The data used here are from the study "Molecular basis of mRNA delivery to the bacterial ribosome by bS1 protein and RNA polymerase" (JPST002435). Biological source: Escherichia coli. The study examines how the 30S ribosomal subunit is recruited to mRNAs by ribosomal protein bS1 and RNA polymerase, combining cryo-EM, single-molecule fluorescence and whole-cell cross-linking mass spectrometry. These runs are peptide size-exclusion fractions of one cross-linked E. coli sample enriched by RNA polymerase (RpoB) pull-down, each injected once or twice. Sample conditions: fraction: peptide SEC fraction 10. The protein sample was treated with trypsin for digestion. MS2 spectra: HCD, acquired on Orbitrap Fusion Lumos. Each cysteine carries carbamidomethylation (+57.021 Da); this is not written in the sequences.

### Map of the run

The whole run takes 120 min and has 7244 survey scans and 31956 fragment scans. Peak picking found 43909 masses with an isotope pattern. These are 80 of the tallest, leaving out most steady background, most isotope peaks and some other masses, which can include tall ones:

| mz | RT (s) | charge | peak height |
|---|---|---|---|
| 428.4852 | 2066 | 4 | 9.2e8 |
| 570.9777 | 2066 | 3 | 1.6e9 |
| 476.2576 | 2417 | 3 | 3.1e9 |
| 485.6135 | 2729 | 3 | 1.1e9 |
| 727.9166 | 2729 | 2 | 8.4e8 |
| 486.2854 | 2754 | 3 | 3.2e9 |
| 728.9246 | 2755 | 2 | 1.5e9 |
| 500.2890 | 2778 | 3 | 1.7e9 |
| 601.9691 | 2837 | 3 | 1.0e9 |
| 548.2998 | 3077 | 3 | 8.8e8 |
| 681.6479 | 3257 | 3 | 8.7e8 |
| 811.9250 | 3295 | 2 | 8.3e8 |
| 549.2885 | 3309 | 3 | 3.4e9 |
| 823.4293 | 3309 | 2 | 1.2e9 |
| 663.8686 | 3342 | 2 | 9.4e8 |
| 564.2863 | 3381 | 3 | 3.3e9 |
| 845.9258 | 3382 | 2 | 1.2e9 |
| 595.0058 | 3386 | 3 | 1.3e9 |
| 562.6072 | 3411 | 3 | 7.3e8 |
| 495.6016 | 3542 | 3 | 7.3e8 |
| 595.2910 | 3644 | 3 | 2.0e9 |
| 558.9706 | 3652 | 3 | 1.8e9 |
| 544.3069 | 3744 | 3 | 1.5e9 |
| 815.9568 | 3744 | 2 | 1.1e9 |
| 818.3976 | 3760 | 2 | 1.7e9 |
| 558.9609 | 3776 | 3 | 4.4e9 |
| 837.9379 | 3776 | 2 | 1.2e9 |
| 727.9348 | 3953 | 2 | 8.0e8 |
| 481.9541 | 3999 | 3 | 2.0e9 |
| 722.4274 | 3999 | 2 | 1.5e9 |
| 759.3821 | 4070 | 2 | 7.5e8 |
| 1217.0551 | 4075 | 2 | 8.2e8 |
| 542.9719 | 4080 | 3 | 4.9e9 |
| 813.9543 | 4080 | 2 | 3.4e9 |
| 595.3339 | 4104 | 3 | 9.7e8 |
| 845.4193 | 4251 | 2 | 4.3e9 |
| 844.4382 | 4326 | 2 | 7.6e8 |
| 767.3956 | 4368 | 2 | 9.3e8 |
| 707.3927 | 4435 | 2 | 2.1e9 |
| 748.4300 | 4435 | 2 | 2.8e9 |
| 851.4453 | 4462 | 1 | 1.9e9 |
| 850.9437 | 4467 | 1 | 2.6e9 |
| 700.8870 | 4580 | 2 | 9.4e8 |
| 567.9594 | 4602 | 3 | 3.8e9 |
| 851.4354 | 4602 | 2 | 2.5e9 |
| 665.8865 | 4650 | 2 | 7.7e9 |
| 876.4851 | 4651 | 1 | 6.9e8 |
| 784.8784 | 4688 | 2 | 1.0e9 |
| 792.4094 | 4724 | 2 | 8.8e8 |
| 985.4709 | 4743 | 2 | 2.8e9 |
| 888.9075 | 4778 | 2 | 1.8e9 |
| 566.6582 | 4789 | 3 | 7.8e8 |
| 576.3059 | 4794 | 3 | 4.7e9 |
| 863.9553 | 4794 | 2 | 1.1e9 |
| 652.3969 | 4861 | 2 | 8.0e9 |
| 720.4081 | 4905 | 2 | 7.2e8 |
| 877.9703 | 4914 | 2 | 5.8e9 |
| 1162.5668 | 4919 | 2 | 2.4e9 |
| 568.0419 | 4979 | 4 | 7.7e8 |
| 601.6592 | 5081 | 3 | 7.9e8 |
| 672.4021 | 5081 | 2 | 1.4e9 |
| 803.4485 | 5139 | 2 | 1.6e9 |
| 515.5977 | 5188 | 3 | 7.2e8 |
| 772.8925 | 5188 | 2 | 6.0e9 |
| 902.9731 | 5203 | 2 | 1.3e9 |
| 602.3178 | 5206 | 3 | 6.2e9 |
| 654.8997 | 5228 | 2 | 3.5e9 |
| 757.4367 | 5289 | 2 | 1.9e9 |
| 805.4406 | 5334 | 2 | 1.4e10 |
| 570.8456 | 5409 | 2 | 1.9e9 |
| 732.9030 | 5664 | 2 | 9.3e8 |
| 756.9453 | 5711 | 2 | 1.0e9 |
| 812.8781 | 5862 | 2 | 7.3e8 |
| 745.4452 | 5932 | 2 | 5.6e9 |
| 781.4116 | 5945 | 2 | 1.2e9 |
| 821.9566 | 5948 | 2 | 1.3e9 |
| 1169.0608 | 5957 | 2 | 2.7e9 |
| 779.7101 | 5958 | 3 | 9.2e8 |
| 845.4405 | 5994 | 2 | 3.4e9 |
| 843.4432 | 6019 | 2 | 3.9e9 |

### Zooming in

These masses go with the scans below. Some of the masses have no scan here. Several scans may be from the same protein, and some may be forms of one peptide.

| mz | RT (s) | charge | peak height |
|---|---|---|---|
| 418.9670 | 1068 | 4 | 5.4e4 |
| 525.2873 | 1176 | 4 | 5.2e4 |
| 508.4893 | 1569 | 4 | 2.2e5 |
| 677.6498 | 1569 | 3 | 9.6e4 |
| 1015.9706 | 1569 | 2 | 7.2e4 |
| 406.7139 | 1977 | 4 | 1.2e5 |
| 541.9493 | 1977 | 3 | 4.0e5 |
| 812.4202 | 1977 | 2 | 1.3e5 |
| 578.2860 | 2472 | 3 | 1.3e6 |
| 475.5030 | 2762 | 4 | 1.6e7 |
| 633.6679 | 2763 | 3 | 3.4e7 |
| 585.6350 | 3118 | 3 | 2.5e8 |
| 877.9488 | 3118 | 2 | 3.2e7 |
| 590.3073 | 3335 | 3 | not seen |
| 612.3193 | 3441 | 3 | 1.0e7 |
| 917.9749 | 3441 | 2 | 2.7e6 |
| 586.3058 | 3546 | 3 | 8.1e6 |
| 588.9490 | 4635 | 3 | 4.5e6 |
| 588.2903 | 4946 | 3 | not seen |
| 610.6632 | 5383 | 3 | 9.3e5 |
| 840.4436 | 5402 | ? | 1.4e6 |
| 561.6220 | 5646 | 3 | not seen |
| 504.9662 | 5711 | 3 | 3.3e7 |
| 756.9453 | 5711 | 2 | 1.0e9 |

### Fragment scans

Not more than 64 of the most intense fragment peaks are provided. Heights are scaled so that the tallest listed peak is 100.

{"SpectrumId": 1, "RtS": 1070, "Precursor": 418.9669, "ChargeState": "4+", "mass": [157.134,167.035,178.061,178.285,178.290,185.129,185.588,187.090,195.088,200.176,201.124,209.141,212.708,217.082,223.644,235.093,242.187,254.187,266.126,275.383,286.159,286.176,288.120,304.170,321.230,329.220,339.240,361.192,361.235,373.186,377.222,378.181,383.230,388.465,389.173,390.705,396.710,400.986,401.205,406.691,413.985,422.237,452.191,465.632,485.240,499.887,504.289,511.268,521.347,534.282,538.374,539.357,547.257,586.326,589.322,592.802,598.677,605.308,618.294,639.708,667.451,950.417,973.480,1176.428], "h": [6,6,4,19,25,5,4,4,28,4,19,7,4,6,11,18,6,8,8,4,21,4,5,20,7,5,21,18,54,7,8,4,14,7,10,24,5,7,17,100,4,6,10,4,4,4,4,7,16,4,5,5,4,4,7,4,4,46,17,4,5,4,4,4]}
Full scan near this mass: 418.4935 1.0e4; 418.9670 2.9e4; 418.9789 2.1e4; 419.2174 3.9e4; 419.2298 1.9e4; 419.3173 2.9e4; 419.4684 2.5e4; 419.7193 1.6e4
First choice: not identified

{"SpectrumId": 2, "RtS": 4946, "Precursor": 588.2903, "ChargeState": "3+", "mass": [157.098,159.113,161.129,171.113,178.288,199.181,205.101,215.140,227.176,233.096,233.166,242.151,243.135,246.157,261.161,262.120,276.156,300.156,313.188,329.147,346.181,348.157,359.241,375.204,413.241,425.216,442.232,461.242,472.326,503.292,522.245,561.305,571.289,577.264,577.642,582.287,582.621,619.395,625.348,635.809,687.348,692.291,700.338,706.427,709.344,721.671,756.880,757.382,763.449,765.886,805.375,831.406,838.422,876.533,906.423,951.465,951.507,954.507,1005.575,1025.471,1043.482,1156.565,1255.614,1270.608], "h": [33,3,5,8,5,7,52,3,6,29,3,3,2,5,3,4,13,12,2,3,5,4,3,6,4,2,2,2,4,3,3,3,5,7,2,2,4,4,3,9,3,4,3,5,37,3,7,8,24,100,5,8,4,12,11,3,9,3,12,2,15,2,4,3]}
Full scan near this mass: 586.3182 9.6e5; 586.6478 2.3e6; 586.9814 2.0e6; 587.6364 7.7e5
First choice: unidentified

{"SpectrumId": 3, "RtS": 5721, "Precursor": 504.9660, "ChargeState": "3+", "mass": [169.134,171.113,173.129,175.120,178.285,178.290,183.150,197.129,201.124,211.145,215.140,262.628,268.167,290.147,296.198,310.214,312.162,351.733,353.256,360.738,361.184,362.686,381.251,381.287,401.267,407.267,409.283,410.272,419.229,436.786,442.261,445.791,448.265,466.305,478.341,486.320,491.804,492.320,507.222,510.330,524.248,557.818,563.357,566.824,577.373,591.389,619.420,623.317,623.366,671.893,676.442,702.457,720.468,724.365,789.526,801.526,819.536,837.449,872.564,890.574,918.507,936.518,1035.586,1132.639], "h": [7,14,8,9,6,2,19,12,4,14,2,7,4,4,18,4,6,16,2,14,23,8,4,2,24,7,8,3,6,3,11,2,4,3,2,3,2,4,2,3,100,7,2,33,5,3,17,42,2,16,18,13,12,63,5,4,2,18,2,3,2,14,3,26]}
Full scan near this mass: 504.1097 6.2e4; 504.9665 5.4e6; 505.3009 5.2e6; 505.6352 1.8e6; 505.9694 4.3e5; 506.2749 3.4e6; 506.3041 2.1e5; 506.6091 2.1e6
First choice: GLPIPVVITVYADR
Confidence in the match: almost certain, 99%
Competing matches: none close
Protein: Large ribosomal subunit protein uL11 (rplK, P0A7J9)
Annotated peaks: internal PV-CO (169.134), b2+ (171.113), internal TV-CO (173.129), y1+ (175.120), internal LP-CO (183.150), internal PV (197.129), internal TV (201.124), internal LP (211.145), internal IT (215.140), y4++ (262.628), b3+ (268.167), y2+ (290.147), internal PVV (296.198), internal IPV (310.214), y5++ (312.162), a4+ (353.256), y3+ (361.184), y6++ (362.686), b4+ (381.251), internal PIPV (407.267), internal IPVV (409.283), y7++ (419.229), y12+++ (448.265), y4-NH3+ (507.222), internal PVVIT (510.330), y4+ (524.248), y10-H2O++ (557.818), y10++ (566.824), b6+ (577.373), internal PIPVVI (619.420), y5+ (623.317), y11++ (623.366), y12++ (671.893), b7+ (676.442), y6+ (724.365), b8+ (789.526), y7+ (837.449), b9-H2O+ (872.564), b9+ (890.574), y8-H2O+ (918.507), y8+ (936.518), y9+ (1035.586), y10+ (1132.639)

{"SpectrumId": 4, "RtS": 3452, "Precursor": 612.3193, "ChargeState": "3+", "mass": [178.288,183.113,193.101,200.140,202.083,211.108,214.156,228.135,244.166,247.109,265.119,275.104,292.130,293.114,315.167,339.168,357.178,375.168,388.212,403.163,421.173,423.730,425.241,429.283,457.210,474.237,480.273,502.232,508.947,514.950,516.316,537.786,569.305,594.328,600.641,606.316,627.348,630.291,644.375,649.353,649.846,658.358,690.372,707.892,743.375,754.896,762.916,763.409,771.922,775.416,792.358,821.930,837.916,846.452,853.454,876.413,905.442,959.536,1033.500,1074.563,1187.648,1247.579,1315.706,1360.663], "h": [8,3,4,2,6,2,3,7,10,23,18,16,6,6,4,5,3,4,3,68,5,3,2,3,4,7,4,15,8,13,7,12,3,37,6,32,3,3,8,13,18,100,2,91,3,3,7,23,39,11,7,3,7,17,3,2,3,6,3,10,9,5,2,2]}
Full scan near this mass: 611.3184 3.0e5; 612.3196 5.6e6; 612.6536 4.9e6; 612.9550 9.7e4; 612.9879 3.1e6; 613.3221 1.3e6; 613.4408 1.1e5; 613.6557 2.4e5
First choice: EYQVQLDIAMQSGKPK
Confidence in the match: almost certain, 99%
Competing matches: none close
Protein: Elongation factor Ts (tsf, P0A6P3)
Annotated peaks: internal QV-CO (200.140), internal QV (228.135), y2+ (244.166), a2+ (265.119), b2-H2O+ (275.104), internal YQ (292.130), b2+ (293.114), internal QLD (357.178), y7++ (388.212), b3-H2O+ (403.163), b3+ (421.173), y8++ (423.730), y4+ (429.283), y9++ (480.273), b4-H2O+ (502.232), y14+++ (514.950), y5+ (516.316), y10++ (537.786), y15+++ (569.305), y11++ (594.328), p-H2O+++ (606.316), y6-NH3+ (627.348), b5-H2O+ (630.291), y6+ (644.375), y12-H2O++ (649.353), y12-NH3++ (649.846), y12++ (658.358), y13++ (707.892), b6-H2O+ (743.375), y14-H2O++ (762.916), y14-NH3++ (763.409), y14++ (771.922), y7+ (775.416), y8+ (846.452), y15++ (853.454), b7+ (876.413), y9+ (959.536), y10+ (1074.563), y11+ (1187.648), y12+ (1315.706)

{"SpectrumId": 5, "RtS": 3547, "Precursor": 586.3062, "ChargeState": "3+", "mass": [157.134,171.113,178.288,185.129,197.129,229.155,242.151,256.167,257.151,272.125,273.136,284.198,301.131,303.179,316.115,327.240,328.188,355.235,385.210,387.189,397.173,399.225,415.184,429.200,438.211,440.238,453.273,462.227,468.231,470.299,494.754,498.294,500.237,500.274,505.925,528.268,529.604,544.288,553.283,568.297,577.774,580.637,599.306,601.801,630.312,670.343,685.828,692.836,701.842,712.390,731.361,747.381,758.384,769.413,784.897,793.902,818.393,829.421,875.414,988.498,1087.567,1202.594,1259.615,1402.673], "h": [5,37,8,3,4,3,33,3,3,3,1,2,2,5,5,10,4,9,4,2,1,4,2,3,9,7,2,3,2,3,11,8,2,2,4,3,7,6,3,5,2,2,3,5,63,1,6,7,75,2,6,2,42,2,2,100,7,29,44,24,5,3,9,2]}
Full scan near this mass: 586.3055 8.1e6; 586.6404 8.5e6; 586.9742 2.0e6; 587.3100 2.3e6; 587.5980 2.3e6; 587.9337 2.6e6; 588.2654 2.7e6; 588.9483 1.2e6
First choice: VAALE(+14.02)GDVLGSYQHGAR
Confidence in the match: highly likely, 90%
Competing matches: none close
Protein: Elongation factor Ts (tsf, P0A6P3)
Annotated peaks: internal AL-CO (157.134), b2+ (171.113), internal AL (185.129), internal LE(+14.02)-CO (229.155), b3+ (242.151), internal AAL (256.167), internal LE(+14.02) (257.151), internal GDV (272.125), y3+ (303.179), internal E(+14.02)GD (316.115), a4+ (327.240), internal ALE(+14.02) (328.188), b4+ (355.235), internal ALE(+14.02)G (385.210), internal AALE(+14.02) (399.225), internal E(+14.02)GDV (415.184), internal LE(+14.02)GD (429.200), y8++ (438.211), y4+ (440.238), a5+ (470.299), y9++ (494.754), b5+ (498.294), y14+++ (505.925), y15+++ (529.604), y10++ (544.288), y16+++ (553.283), y5+ (568.297), y11++ (601.801), y12++ (630.312), b7+ (670.343), y13-H2O++ (692.836), y13++ (701.842), y6+ (731.361), b15-H2O++ (747.381), y14++ (758.384), b8+ (769.413), y15-H2O++ (784.897), y15++ (793.902), y7+ (818.393), y16++ (829.421), y8+ (875.414), y9+ (988.498), y10+ (1087.567), y11+ (1202.594), y12+ (1259.615), y13+ (1402.673)

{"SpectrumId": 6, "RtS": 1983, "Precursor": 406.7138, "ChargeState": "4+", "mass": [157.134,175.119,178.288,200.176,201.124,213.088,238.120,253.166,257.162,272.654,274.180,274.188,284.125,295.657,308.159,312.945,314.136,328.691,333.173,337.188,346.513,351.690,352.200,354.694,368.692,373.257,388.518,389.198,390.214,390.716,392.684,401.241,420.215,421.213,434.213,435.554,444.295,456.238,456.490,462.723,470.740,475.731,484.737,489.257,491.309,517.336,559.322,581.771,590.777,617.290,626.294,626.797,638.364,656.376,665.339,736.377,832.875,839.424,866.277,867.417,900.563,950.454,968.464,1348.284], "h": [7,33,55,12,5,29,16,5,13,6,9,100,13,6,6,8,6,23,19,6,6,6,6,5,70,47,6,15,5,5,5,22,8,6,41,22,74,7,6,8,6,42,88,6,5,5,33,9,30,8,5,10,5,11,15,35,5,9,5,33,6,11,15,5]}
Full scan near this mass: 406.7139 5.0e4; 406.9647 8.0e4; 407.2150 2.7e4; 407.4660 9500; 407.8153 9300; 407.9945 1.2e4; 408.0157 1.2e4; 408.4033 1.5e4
First choice: LRHEEAMTPDAVVR
Confidence in the match: almost certain, 99%
Competing matches: none close
Protein: Glucarate dehydratase (gudD, P0AES3)
Annotated peaks: y1+ (175.119), internal PD (213.088), b2-NH3+ (253.166), y2-NH3+ (257.162), y2+ (274.188), internal PDA (284.125), internal TPD (314.136), y6++ (328.691), b5++ (333.173), b6++ (368.692), y3+ (373.257), b7++ (434.213), y4+ (444.295), b8-H2O++ (475.731), b8++ (484.737), y5+ (559.322), b10-H2O++ (581.771), b10++ (590.777), b11-H2O++ (617.290), b11++ (626.294), y6-H2O+ (638.364), y6+ (656.376), b5+ (665.339), b6+ (736.377), a7+ (839.424), b7+ (867.417), b8-H2O+ (950.454), b8+ (968.464)

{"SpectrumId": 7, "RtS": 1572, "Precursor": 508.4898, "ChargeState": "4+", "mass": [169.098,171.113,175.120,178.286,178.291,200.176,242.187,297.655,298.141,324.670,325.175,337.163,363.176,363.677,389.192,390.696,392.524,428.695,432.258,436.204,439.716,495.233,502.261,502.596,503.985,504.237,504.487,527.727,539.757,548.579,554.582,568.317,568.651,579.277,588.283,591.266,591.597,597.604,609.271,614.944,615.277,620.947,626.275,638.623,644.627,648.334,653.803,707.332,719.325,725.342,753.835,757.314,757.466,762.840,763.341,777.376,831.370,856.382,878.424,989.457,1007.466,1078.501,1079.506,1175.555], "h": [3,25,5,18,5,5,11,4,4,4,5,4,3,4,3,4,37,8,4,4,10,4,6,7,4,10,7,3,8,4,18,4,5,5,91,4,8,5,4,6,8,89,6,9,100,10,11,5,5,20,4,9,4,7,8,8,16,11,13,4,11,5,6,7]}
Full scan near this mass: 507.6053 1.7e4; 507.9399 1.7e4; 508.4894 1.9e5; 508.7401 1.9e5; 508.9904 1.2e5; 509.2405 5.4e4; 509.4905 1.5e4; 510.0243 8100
First choice: VAAQHSMMPAETESEKER
Confidence in the match: almost certain, 99%
Competing matches: none close
Protein: HTH-type transcriptional regulator AdiY (adiY, P33234)
Annotated peaks: internal PA (169.098), b2+ (171.113), y1+ (175.120), b6++ (297.655), internal PAE (298.141), y5++ (324.670), internal AQH (337.163), b7++ (363.176), y6++ (389.192), y10+++ (392.524), b8++ (428.695), y3+ (432.258), y11+++ (436.204), y7++ (439.716), y8-H2O++ (495.233), p-H2O++++ (503.985), y8++ (504.237), y9++ (539.757), y14+++ (554.582), y10-H2O++ (579.277), y10++ (588.283), y16+++ (620.947), y17+++ (644.627), y5+ (648.334), y11++ (653.803), b7-H2O+ (707.332), y12++ (719.325), b7+ (725.342), y13-H2O++ (753.835), y13++ (762.840), y13++ isotope (763.341), y6+ (777.376), y14++ (831.370), b8+ (856.382), y7+ (878.424), y8-H2O+ (989.457), y8+ (1007.466), y9+ (1078.501), y9+ isotope (1079.506), y10+ (1175.555)

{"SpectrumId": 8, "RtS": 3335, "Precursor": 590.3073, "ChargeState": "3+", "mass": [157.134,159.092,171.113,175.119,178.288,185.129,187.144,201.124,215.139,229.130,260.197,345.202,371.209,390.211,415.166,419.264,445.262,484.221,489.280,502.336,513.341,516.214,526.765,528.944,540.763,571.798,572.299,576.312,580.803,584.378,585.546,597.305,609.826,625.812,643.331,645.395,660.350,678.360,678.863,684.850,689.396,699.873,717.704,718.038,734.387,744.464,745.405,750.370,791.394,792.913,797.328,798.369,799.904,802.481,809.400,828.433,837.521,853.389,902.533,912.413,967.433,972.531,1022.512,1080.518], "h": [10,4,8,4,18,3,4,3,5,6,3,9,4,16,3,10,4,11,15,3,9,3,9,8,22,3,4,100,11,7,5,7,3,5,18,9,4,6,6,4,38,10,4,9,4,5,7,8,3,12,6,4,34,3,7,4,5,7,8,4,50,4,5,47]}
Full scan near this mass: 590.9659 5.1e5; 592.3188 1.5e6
First choice: no peptide assigned

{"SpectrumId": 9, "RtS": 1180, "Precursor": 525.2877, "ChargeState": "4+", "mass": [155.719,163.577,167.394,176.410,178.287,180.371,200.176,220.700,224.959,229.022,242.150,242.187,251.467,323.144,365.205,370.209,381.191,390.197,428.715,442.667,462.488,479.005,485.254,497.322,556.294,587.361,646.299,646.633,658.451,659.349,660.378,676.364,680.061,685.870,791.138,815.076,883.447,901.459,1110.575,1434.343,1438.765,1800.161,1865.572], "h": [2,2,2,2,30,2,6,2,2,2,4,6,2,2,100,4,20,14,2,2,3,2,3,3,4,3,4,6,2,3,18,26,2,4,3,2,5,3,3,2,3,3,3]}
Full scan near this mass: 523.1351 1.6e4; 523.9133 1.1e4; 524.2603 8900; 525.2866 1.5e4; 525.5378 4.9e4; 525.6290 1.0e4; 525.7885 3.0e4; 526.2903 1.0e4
First choice: not identified

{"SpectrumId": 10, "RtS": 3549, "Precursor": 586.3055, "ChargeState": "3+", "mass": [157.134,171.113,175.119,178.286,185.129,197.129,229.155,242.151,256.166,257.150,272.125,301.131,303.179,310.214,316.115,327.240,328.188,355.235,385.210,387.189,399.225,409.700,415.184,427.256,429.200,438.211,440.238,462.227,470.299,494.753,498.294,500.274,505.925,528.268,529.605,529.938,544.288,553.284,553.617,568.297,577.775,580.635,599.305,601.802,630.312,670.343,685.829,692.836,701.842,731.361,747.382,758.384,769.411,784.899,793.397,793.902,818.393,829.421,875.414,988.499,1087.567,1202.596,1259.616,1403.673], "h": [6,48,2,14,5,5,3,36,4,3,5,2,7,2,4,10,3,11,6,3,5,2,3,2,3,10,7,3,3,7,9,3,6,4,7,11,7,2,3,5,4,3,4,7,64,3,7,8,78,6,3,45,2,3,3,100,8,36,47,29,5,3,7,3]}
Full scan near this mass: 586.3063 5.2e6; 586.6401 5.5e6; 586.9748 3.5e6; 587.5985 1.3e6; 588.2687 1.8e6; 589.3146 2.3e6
Same precursor as scan 5 and at about the same time. Shared peaks include that scan's y12++, y13++, y14++, y14+++, y15++, y15+++, y16++ and y16+++.
First choice: VAALE(+14.02)GDVLGSYQHGAR
Confidence in the match: highly likely, 90%
Competing matches: none close
Protein: Elongation factor Ts (tsf, P0A6P3)
Annotated peaks: internal AL-CO (157.134), b2+ (171.113), y1+ (175.119), internal AL (185.129), internal LE(+14.02)-CO (229.155), b3+ (242.151), internal AAL (256.166), internal LE(+14.02) (257.150), internal GDV (272.125), y3+ (303.179), internal E(+14.02)GD (316.115), a4+ (327.240), internal ALE(+14.02) (328.188), b4+ (355.235), internal ALE(+14.02)G (385.210), internal AALE(+14.02) (399.225), y7++ (409.700), internal E(+14.02)GDV (415.184), internal LE(+14.02)GD (429.200), y8++ (438.211), y4+ (440.238), a5+ (470.299), y9++ (494.753), b5+ (498.294), y14+++ (505.925), y15+++ (529.605), y15+++ isotope (529.938), y10++ (544.288), y16+++ (553.284), y16+++ isotope (553.617), y5+ (568.297), p-NH3+++ (580.635), y11++ (601.802), y12++ (630.312), b7+ (670.343), y13-H2O++ (692.836), y13++ (701.842), y6+ (731.361), b15-H2O++ (747.382), y14++ (758.384), b8+ (769.411), y15-H2O++ (784.899), y15++ (793.902), y7+ (818.393), y16++ (829.421), y8+ (875.414), y9+ (988.499), y10+ (1087.567), y11+ (1202.596), y12+ (1259.616)

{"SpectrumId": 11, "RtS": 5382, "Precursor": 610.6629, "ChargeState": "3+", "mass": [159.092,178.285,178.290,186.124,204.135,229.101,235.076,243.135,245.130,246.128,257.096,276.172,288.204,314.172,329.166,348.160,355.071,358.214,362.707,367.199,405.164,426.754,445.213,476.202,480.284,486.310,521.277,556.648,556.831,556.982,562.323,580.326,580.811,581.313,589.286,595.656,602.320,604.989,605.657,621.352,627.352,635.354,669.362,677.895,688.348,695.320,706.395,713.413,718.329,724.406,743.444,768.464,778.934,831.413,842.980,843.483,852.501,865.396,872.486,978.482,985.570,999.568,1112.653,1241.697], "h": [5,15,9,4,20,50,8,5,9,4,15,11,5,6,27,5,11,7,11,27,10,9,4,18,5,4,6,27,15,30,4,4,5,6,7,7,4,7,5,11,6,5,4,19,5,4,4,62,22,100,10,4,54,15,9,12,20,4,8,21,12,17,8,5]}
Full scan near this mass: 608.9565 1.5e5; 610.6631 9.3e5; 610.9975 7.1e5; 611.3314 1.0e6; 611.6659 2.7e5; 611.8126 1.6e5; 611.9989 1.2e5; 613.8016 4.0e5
First choice: no peptide assigned

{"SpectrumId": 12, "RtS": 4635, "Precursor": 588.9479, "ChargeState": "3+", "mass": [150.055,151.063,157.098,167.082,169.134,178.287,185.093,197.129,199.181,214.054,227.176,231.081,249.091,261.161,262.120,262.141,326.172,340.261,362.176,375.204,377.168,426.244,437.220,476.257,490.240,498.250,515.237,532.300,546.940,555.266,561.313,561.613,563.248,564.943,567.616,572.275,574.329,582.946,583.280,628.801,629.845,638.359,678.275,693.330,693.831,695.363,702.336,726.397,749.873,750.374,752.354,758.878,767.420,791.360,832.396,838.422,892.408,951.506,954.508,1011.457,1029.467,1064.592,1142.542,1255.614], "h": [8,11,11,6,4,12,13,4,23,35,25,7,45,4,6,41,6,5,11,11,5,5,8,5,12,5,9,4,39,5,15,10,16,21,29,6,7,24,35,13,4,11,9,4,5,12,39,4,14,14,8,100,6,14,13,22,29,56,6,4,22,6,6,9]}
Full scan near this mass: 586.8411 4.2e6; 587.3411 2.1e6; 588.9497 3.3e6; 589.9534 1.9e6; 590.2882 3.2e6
First choice: TM(+15.99)LFNIHTLDWDDK
Confidence in the match: almost certain, 99%
Competing matches: none close
Protein: Glycerol kinase (glpK, P0A6F4)
Annotated peaks: b2-CH4SO+ (185.093), b2-H2O+ (231.081), b2+ (249.091), internal LF (261.161), internal FN (262.120), y2+ (262.141), b3+ (362.176), internal LFN (375.204), y3+ (377.168), b7++ (437.220), y8++ (515.237), y13+++ (555.266), y4+ (563.248), p-CH4SO+++ (567.616), p-H2O+++ (582.946), p-H2O+++ isotope (583.280), y10++ (628.801), y5+ (678.275), y11-H2O++ (693.330), y11-H2O++ isotope (693.831), y11++ (702.336), y12-H2O++ (749.873), y12-H2O++ isotope (750.374), b12++ (752.354), y12++ (758.878), y6+ (791.360), y13++ (832.396), y7+ (892.408), y8-H2O+ (1011.457), y8+ (1029.467), y9+ (1142.542)

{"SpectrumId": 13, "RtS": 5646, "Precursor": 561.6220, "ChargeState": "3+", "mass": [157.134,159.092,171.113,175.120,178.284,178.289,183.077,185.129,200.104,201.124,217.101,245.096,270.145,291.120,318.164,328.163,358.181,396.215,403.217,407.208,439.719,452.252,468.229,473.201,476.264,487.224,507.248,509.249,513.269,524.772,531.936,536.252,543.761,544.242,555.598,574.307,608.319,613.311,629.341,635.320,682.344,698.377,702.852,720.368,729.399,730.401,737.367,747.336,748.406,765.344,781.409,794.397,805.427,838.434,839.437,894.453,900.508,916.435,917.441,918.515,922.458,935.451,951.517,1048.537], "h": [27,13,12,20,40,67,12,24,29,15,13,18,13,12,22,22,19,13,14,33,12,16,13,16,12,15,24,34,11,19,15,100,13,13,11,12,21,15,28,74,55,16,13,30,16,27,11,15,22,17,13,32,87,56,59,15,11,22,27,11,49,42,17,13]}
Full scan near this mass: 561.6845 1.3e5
First choice: TSVN(+0.98)GFSALGLVEMTR
Confidence in the match: more likely than not, 80%
Competing matches: none close
Protein: Ribonuclease G (rng, P0A9J2), if the peptide is right
Annotated peaks: y1+ (175.120), b3-H2O+ (270.145), y5++ (318.164), y7++ (403.217), y3+ (407.208), y4+ (536.252), y5+ (635.320), y6-H2O+ (730.401), b8-H2O+ (747.336), y6+ (748.406), b8+ (765.344), y7+ (805.427), y8-H2O+ (900.508), b10-H2O+ (917.441), y8+ (918.515), b10+ (935.451), b11+ (1048.537)

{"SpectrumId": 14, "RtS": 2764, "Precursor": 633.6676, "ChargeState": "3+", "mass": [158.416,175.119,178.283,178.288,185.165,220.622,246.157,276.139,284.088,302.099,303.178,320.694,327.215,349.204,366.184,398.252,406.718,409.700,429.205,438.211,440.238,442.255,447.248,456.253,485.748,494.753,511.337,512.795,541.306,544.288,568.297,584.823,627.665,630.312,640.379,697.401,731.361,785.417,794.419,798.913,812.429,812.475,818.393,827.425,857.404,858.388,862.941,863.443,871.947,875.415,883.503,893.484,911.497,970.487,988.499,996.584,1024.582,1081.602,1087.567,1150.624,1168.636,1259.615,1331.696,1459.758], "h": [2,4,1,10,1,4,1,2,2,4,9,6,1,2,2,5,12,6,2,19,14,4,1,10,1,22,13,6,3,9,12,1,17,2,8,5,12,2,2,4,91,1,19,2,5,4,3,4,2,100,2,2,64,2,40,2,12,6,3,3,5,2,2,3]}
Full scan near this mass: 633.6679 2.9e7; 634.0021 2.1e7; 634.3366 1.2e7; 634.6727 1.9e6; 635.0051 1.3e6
Compared with scan 5, this peptide measures about 142.08 Da heavier. Recurring here: scan 5's y8+, y8++, y9+, y9++, y10+, y10++, y12+ and y12++. Shifted by that mass: scan 5's b5+ to 640.379 (b6+ here), b7+ to 812.429 (b8+ here), b8+ to 911.497 (b9+ here).
First choice: RVAALEGDVLGSYQHGAR
Confidence in the match: almost certain, 99%
Competing matches: none close
Protein: Elongation factor Ts (tsf, P0A6P3)
Annotated peaks: y1+ (175.119), y4++ (220.622), y2+ (246.157), y5-NH3++ (276.139), internal EGD-H2O (284.088), internal EGD (302.099), y3+ (303.178), b6++ (320.694), b3+ (327.215), b7++ (349.204), y6++ (366.184), b4+ (398.252), b8++ (406.718), y7++ (409.700), y8-H2O++ (429.205), y8++ (438.211), y4+ (440.238), b9-H2O++ (447.248), b9++ (456.253), y9-H2O++ (485.748), y9++ (494.753), b5+ (511.337), b10++ (512.795), b11++ (541.306), y10++ (544.288), y5+ (568.297), b12++ (584.823), p-H2O+++ (627.665), y12++ (630.312), b6+ (640.379), b7+ (697.401), y6+ (731.361), b8-H2O+ (794.419), b15++ (798.913), b8+ (812.429), y7+ (818.393), b16++ (827.425), y8-H2O+ (857.404), y8-NH3+ (858.388), b17++ (862.941), b17++ isotope (863.443), y17++ (871.947), y8+ (875.415), a9+ (883.503), b9-H2O+ (893.484), b9+ (911.497), y9-H2O+ (970.487), y9+ (988.499), a10+ (996.584), b10+ (1024.582), b11+ (1081.602), y10+ (1087.567), b12-H2O+ (1150.624), b12+ (1168.636), y12+ (1259.615), b13+ (1331.696), b14+ (1459.758)

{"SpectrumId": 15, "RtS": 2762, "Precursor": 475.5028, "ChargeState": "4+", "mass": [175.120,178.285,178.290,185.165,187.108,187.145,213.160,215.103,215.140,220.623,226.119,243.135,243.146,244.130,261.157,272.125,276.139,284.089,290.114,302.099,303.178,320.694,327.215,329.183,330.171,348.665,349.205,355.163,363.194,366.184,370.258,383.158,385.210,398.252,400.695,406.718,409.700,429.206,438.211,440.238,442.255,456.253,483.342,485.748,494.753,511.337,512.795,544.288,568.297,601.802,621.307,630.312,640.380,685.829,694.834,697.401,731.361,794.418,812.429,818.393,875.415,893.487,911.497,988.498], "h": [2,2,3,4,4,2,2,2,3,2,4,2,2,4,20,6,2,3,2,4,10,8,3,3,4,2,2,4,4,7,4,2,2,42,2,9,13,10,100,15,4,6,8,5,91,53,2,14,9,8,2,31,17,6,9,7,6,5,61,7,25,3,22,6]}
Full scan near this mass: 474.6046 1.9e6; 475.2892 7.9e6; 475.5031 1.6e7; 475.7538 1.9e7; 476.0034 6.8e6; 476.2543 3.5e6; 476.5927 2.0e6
The same neutral mass as scan 14, in a different charge state and at about the same time. Recurring here: scan 14's y7+, y7++, y8+, y8++, y9+, y9++, y10++ and y12++.
First choice: RVAALEGDVLGSYQHGAR
Confidence in the match: almost certain, 99%
Competing matches: none close
Protein: Elongation factor Ts (tsf, P0A6P3)
Annotated peaks: y1+ (175.120), internal VL-CO (185.165), internal DV-CO (187.108), internal VL (213.160), internal DV (215.103), internal LE-CO (215.140), y4++ (220.623), internal LE (243.135), internal GDV (272.125), y5-NH3++ (276.139), internal EGD-H2O (284.089), internal EGD (302.099), y3+ (303.178), b6++ (320.694), b3+ (327.215), y9+++ (330.171), b7++ (349.205), y10+++ (363.194), y6++ (366.184), a4+ (370.258), internal AALE (385.210), b4+ (398.252), y7-H2O++ (400.695), b8++ (406.718), y7++ (409.700), y8-H2O++ (429.206), y8++ (438.211), y4+ (440.238), b9++ (456.253), a5+ (483.342), y9-H2O++ (485.748), y9++ (494.753), b5+ (511.337), b10++ (512.795), y10++ (544.288), y5+ (568.297), y11++ (601.802), y12-H2O++ (621.307), y12++ (630.312), b6+ (640.380), y13-H2O++ (685.829), y13++ (694.834), b7+ (697.401), y6+ (731.361), b8-H2O+ (794.418), b8+ (812.429), y7+ (818.393), y8+ (875.415), b9-H2O+ (893.487), b9+ (911.497), y9+ (988.498)

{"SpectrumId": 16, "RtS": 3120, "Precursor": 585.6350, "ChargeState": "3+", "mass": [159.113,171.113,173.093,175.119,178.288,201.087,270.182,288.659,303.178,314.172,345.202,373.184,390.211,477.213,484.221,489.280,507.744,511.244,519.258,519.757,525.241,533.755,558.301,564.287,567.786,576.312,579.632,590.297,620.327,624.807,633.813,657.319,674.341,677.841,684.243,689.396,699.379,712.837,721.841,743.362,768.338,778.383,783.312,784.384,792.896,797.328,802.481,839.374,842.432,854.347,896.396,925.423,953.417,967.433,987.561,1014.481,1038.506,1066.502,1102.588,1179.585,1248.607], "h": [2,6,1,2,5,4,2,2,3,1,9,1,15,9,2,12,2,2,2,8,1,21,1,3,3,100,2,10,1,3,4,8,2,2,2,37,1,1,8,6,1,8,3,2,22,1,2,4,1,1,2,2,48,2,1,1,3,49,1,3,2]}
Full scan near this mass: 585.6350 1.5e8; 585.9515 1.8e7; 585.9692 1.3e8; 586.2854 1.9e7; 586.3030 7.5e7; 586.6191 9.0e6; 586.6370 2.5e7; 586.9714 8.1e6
First choice: AVVMDHDANIISVSQR
Confidence in the match: almost certain, 99%
Competing matches: none close
Protein: Glycerol kinase (glpK, P0A6F4)
Annotated peaks: b2+ (171.113), y1+ (175.119), b3+ (270.182), y5++ (288.659), y2+ (303.178), y6++ (345.202), y3-NH3+ (373.184), y3+ (390.211), b9++ (477.213), y4+ (489.280), b10-NH3++ (525.241), b10++ (533.755), y5-H2O+ (558.301), y5+ (576.312), p-H2O+++ (579.632), b11++ (590.297), y11++ (620.327), b12-H2O++ (624.807), b12++ (633.813), b13-H2O++ (674.341), y12++ (677.841), y6+ (689.396), y13++ (743.362), b7+ (768.338), y14-NH3++ (784.384), y14++ (792.896), y7+ (802.481), b8+ (839.374), y15++ (842.432), a9+ (925.423), b9+ (953.417), y9+ (987.561), a10+ (1038.506), b10+ (1066.502), y10+ (1102.588), b11+ (1179.585), b12-H2O+ (1248.607)

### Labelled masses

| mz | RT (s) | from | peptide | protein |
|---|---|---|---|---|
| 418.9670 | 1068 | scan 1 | unlabelled | - |
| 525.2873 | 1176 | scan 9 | unlabelled | - |
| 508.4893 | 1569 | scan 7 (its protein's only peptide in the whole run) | VAAQHSMMPAETESEKER | adiY (rests on one peptide) |
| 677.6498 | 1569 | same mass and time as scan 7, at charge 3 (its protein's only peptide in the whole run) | VAAQHSMMPAETESEKER | adiY (rests on one peptide) |
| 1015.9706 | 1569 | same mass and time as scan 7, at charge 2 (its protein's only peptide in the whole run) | VAAQHSMMPAETESEKER | adiY (rests on one peptide) |
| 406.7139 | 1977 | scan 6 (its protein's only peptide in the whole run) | LRHEEAMTPDAVVR | gudD (rests on one peptide) |
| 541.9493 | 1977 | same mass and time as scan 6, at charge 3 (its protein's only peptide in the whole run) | LRHEEAMTPDAVVR | gudD (rests on one peptide) |
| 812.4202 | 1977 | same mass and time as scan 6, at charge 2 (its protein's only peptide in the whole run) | LRHEEAMTPDAVVR | gudD (rests on one peptide) |
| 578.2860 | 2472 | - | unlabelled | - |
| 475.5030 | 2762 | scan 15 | RVAALEGDVLGSYQHGAR | tsf |
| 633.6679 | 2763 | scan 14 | RVAALEGDVLGSYQHGAR | tsf |
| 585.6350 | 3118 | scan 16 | AVVMDHDANIISVSQR | glpK |
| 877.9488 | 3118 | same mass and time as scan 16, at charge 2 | AVVMDHDANIISVSQR | glpK |
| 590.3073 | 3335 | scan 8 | unlabelled | - |
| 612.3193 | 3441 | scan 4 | EYQVQLDIAMQSGKPK | tsf |
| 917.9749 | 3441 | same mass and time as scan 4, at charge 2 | EYQVQLDIAMQSGKPK | tsf |
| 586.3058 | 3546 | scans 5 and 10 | VAALE(+14.02)GDVLGSYQHGAR | tsf |
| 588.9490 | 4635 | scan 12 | TM(+15.99)LFNIHTLDWDDK | glpK |
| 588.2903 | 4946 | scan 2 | unlabelled | - |
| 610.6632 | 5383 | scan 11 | unlabelled | - |
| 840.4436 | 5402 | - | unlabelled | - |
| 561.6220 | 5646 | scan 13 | TSVN(+0.98)GFSALGLVEMTR (uncertain) | rng, if the peptide is right |
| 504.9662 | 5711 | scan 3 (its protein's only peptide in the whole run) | GLPIPVVITVYADR | rplK (rests on one peptide) |
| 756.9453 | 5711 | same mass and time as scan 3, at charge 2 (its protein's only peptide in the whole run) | GLPIPVVITVYADR | rplK (rests on one peptide) |

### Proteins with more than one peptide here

- Scans 4, 5, 10, 14 and 15: 3 peptides of Elongation factor Ts (tsf, P0A6P3). These scans cover residues 134-151 and 194-209 of its 283 residues.
- Scans 12 and 16: 2 peptides of Glycerol kinase (glpK, P0A6F4). These scans cover residues 19-34 and 190-203 of its 502 residues.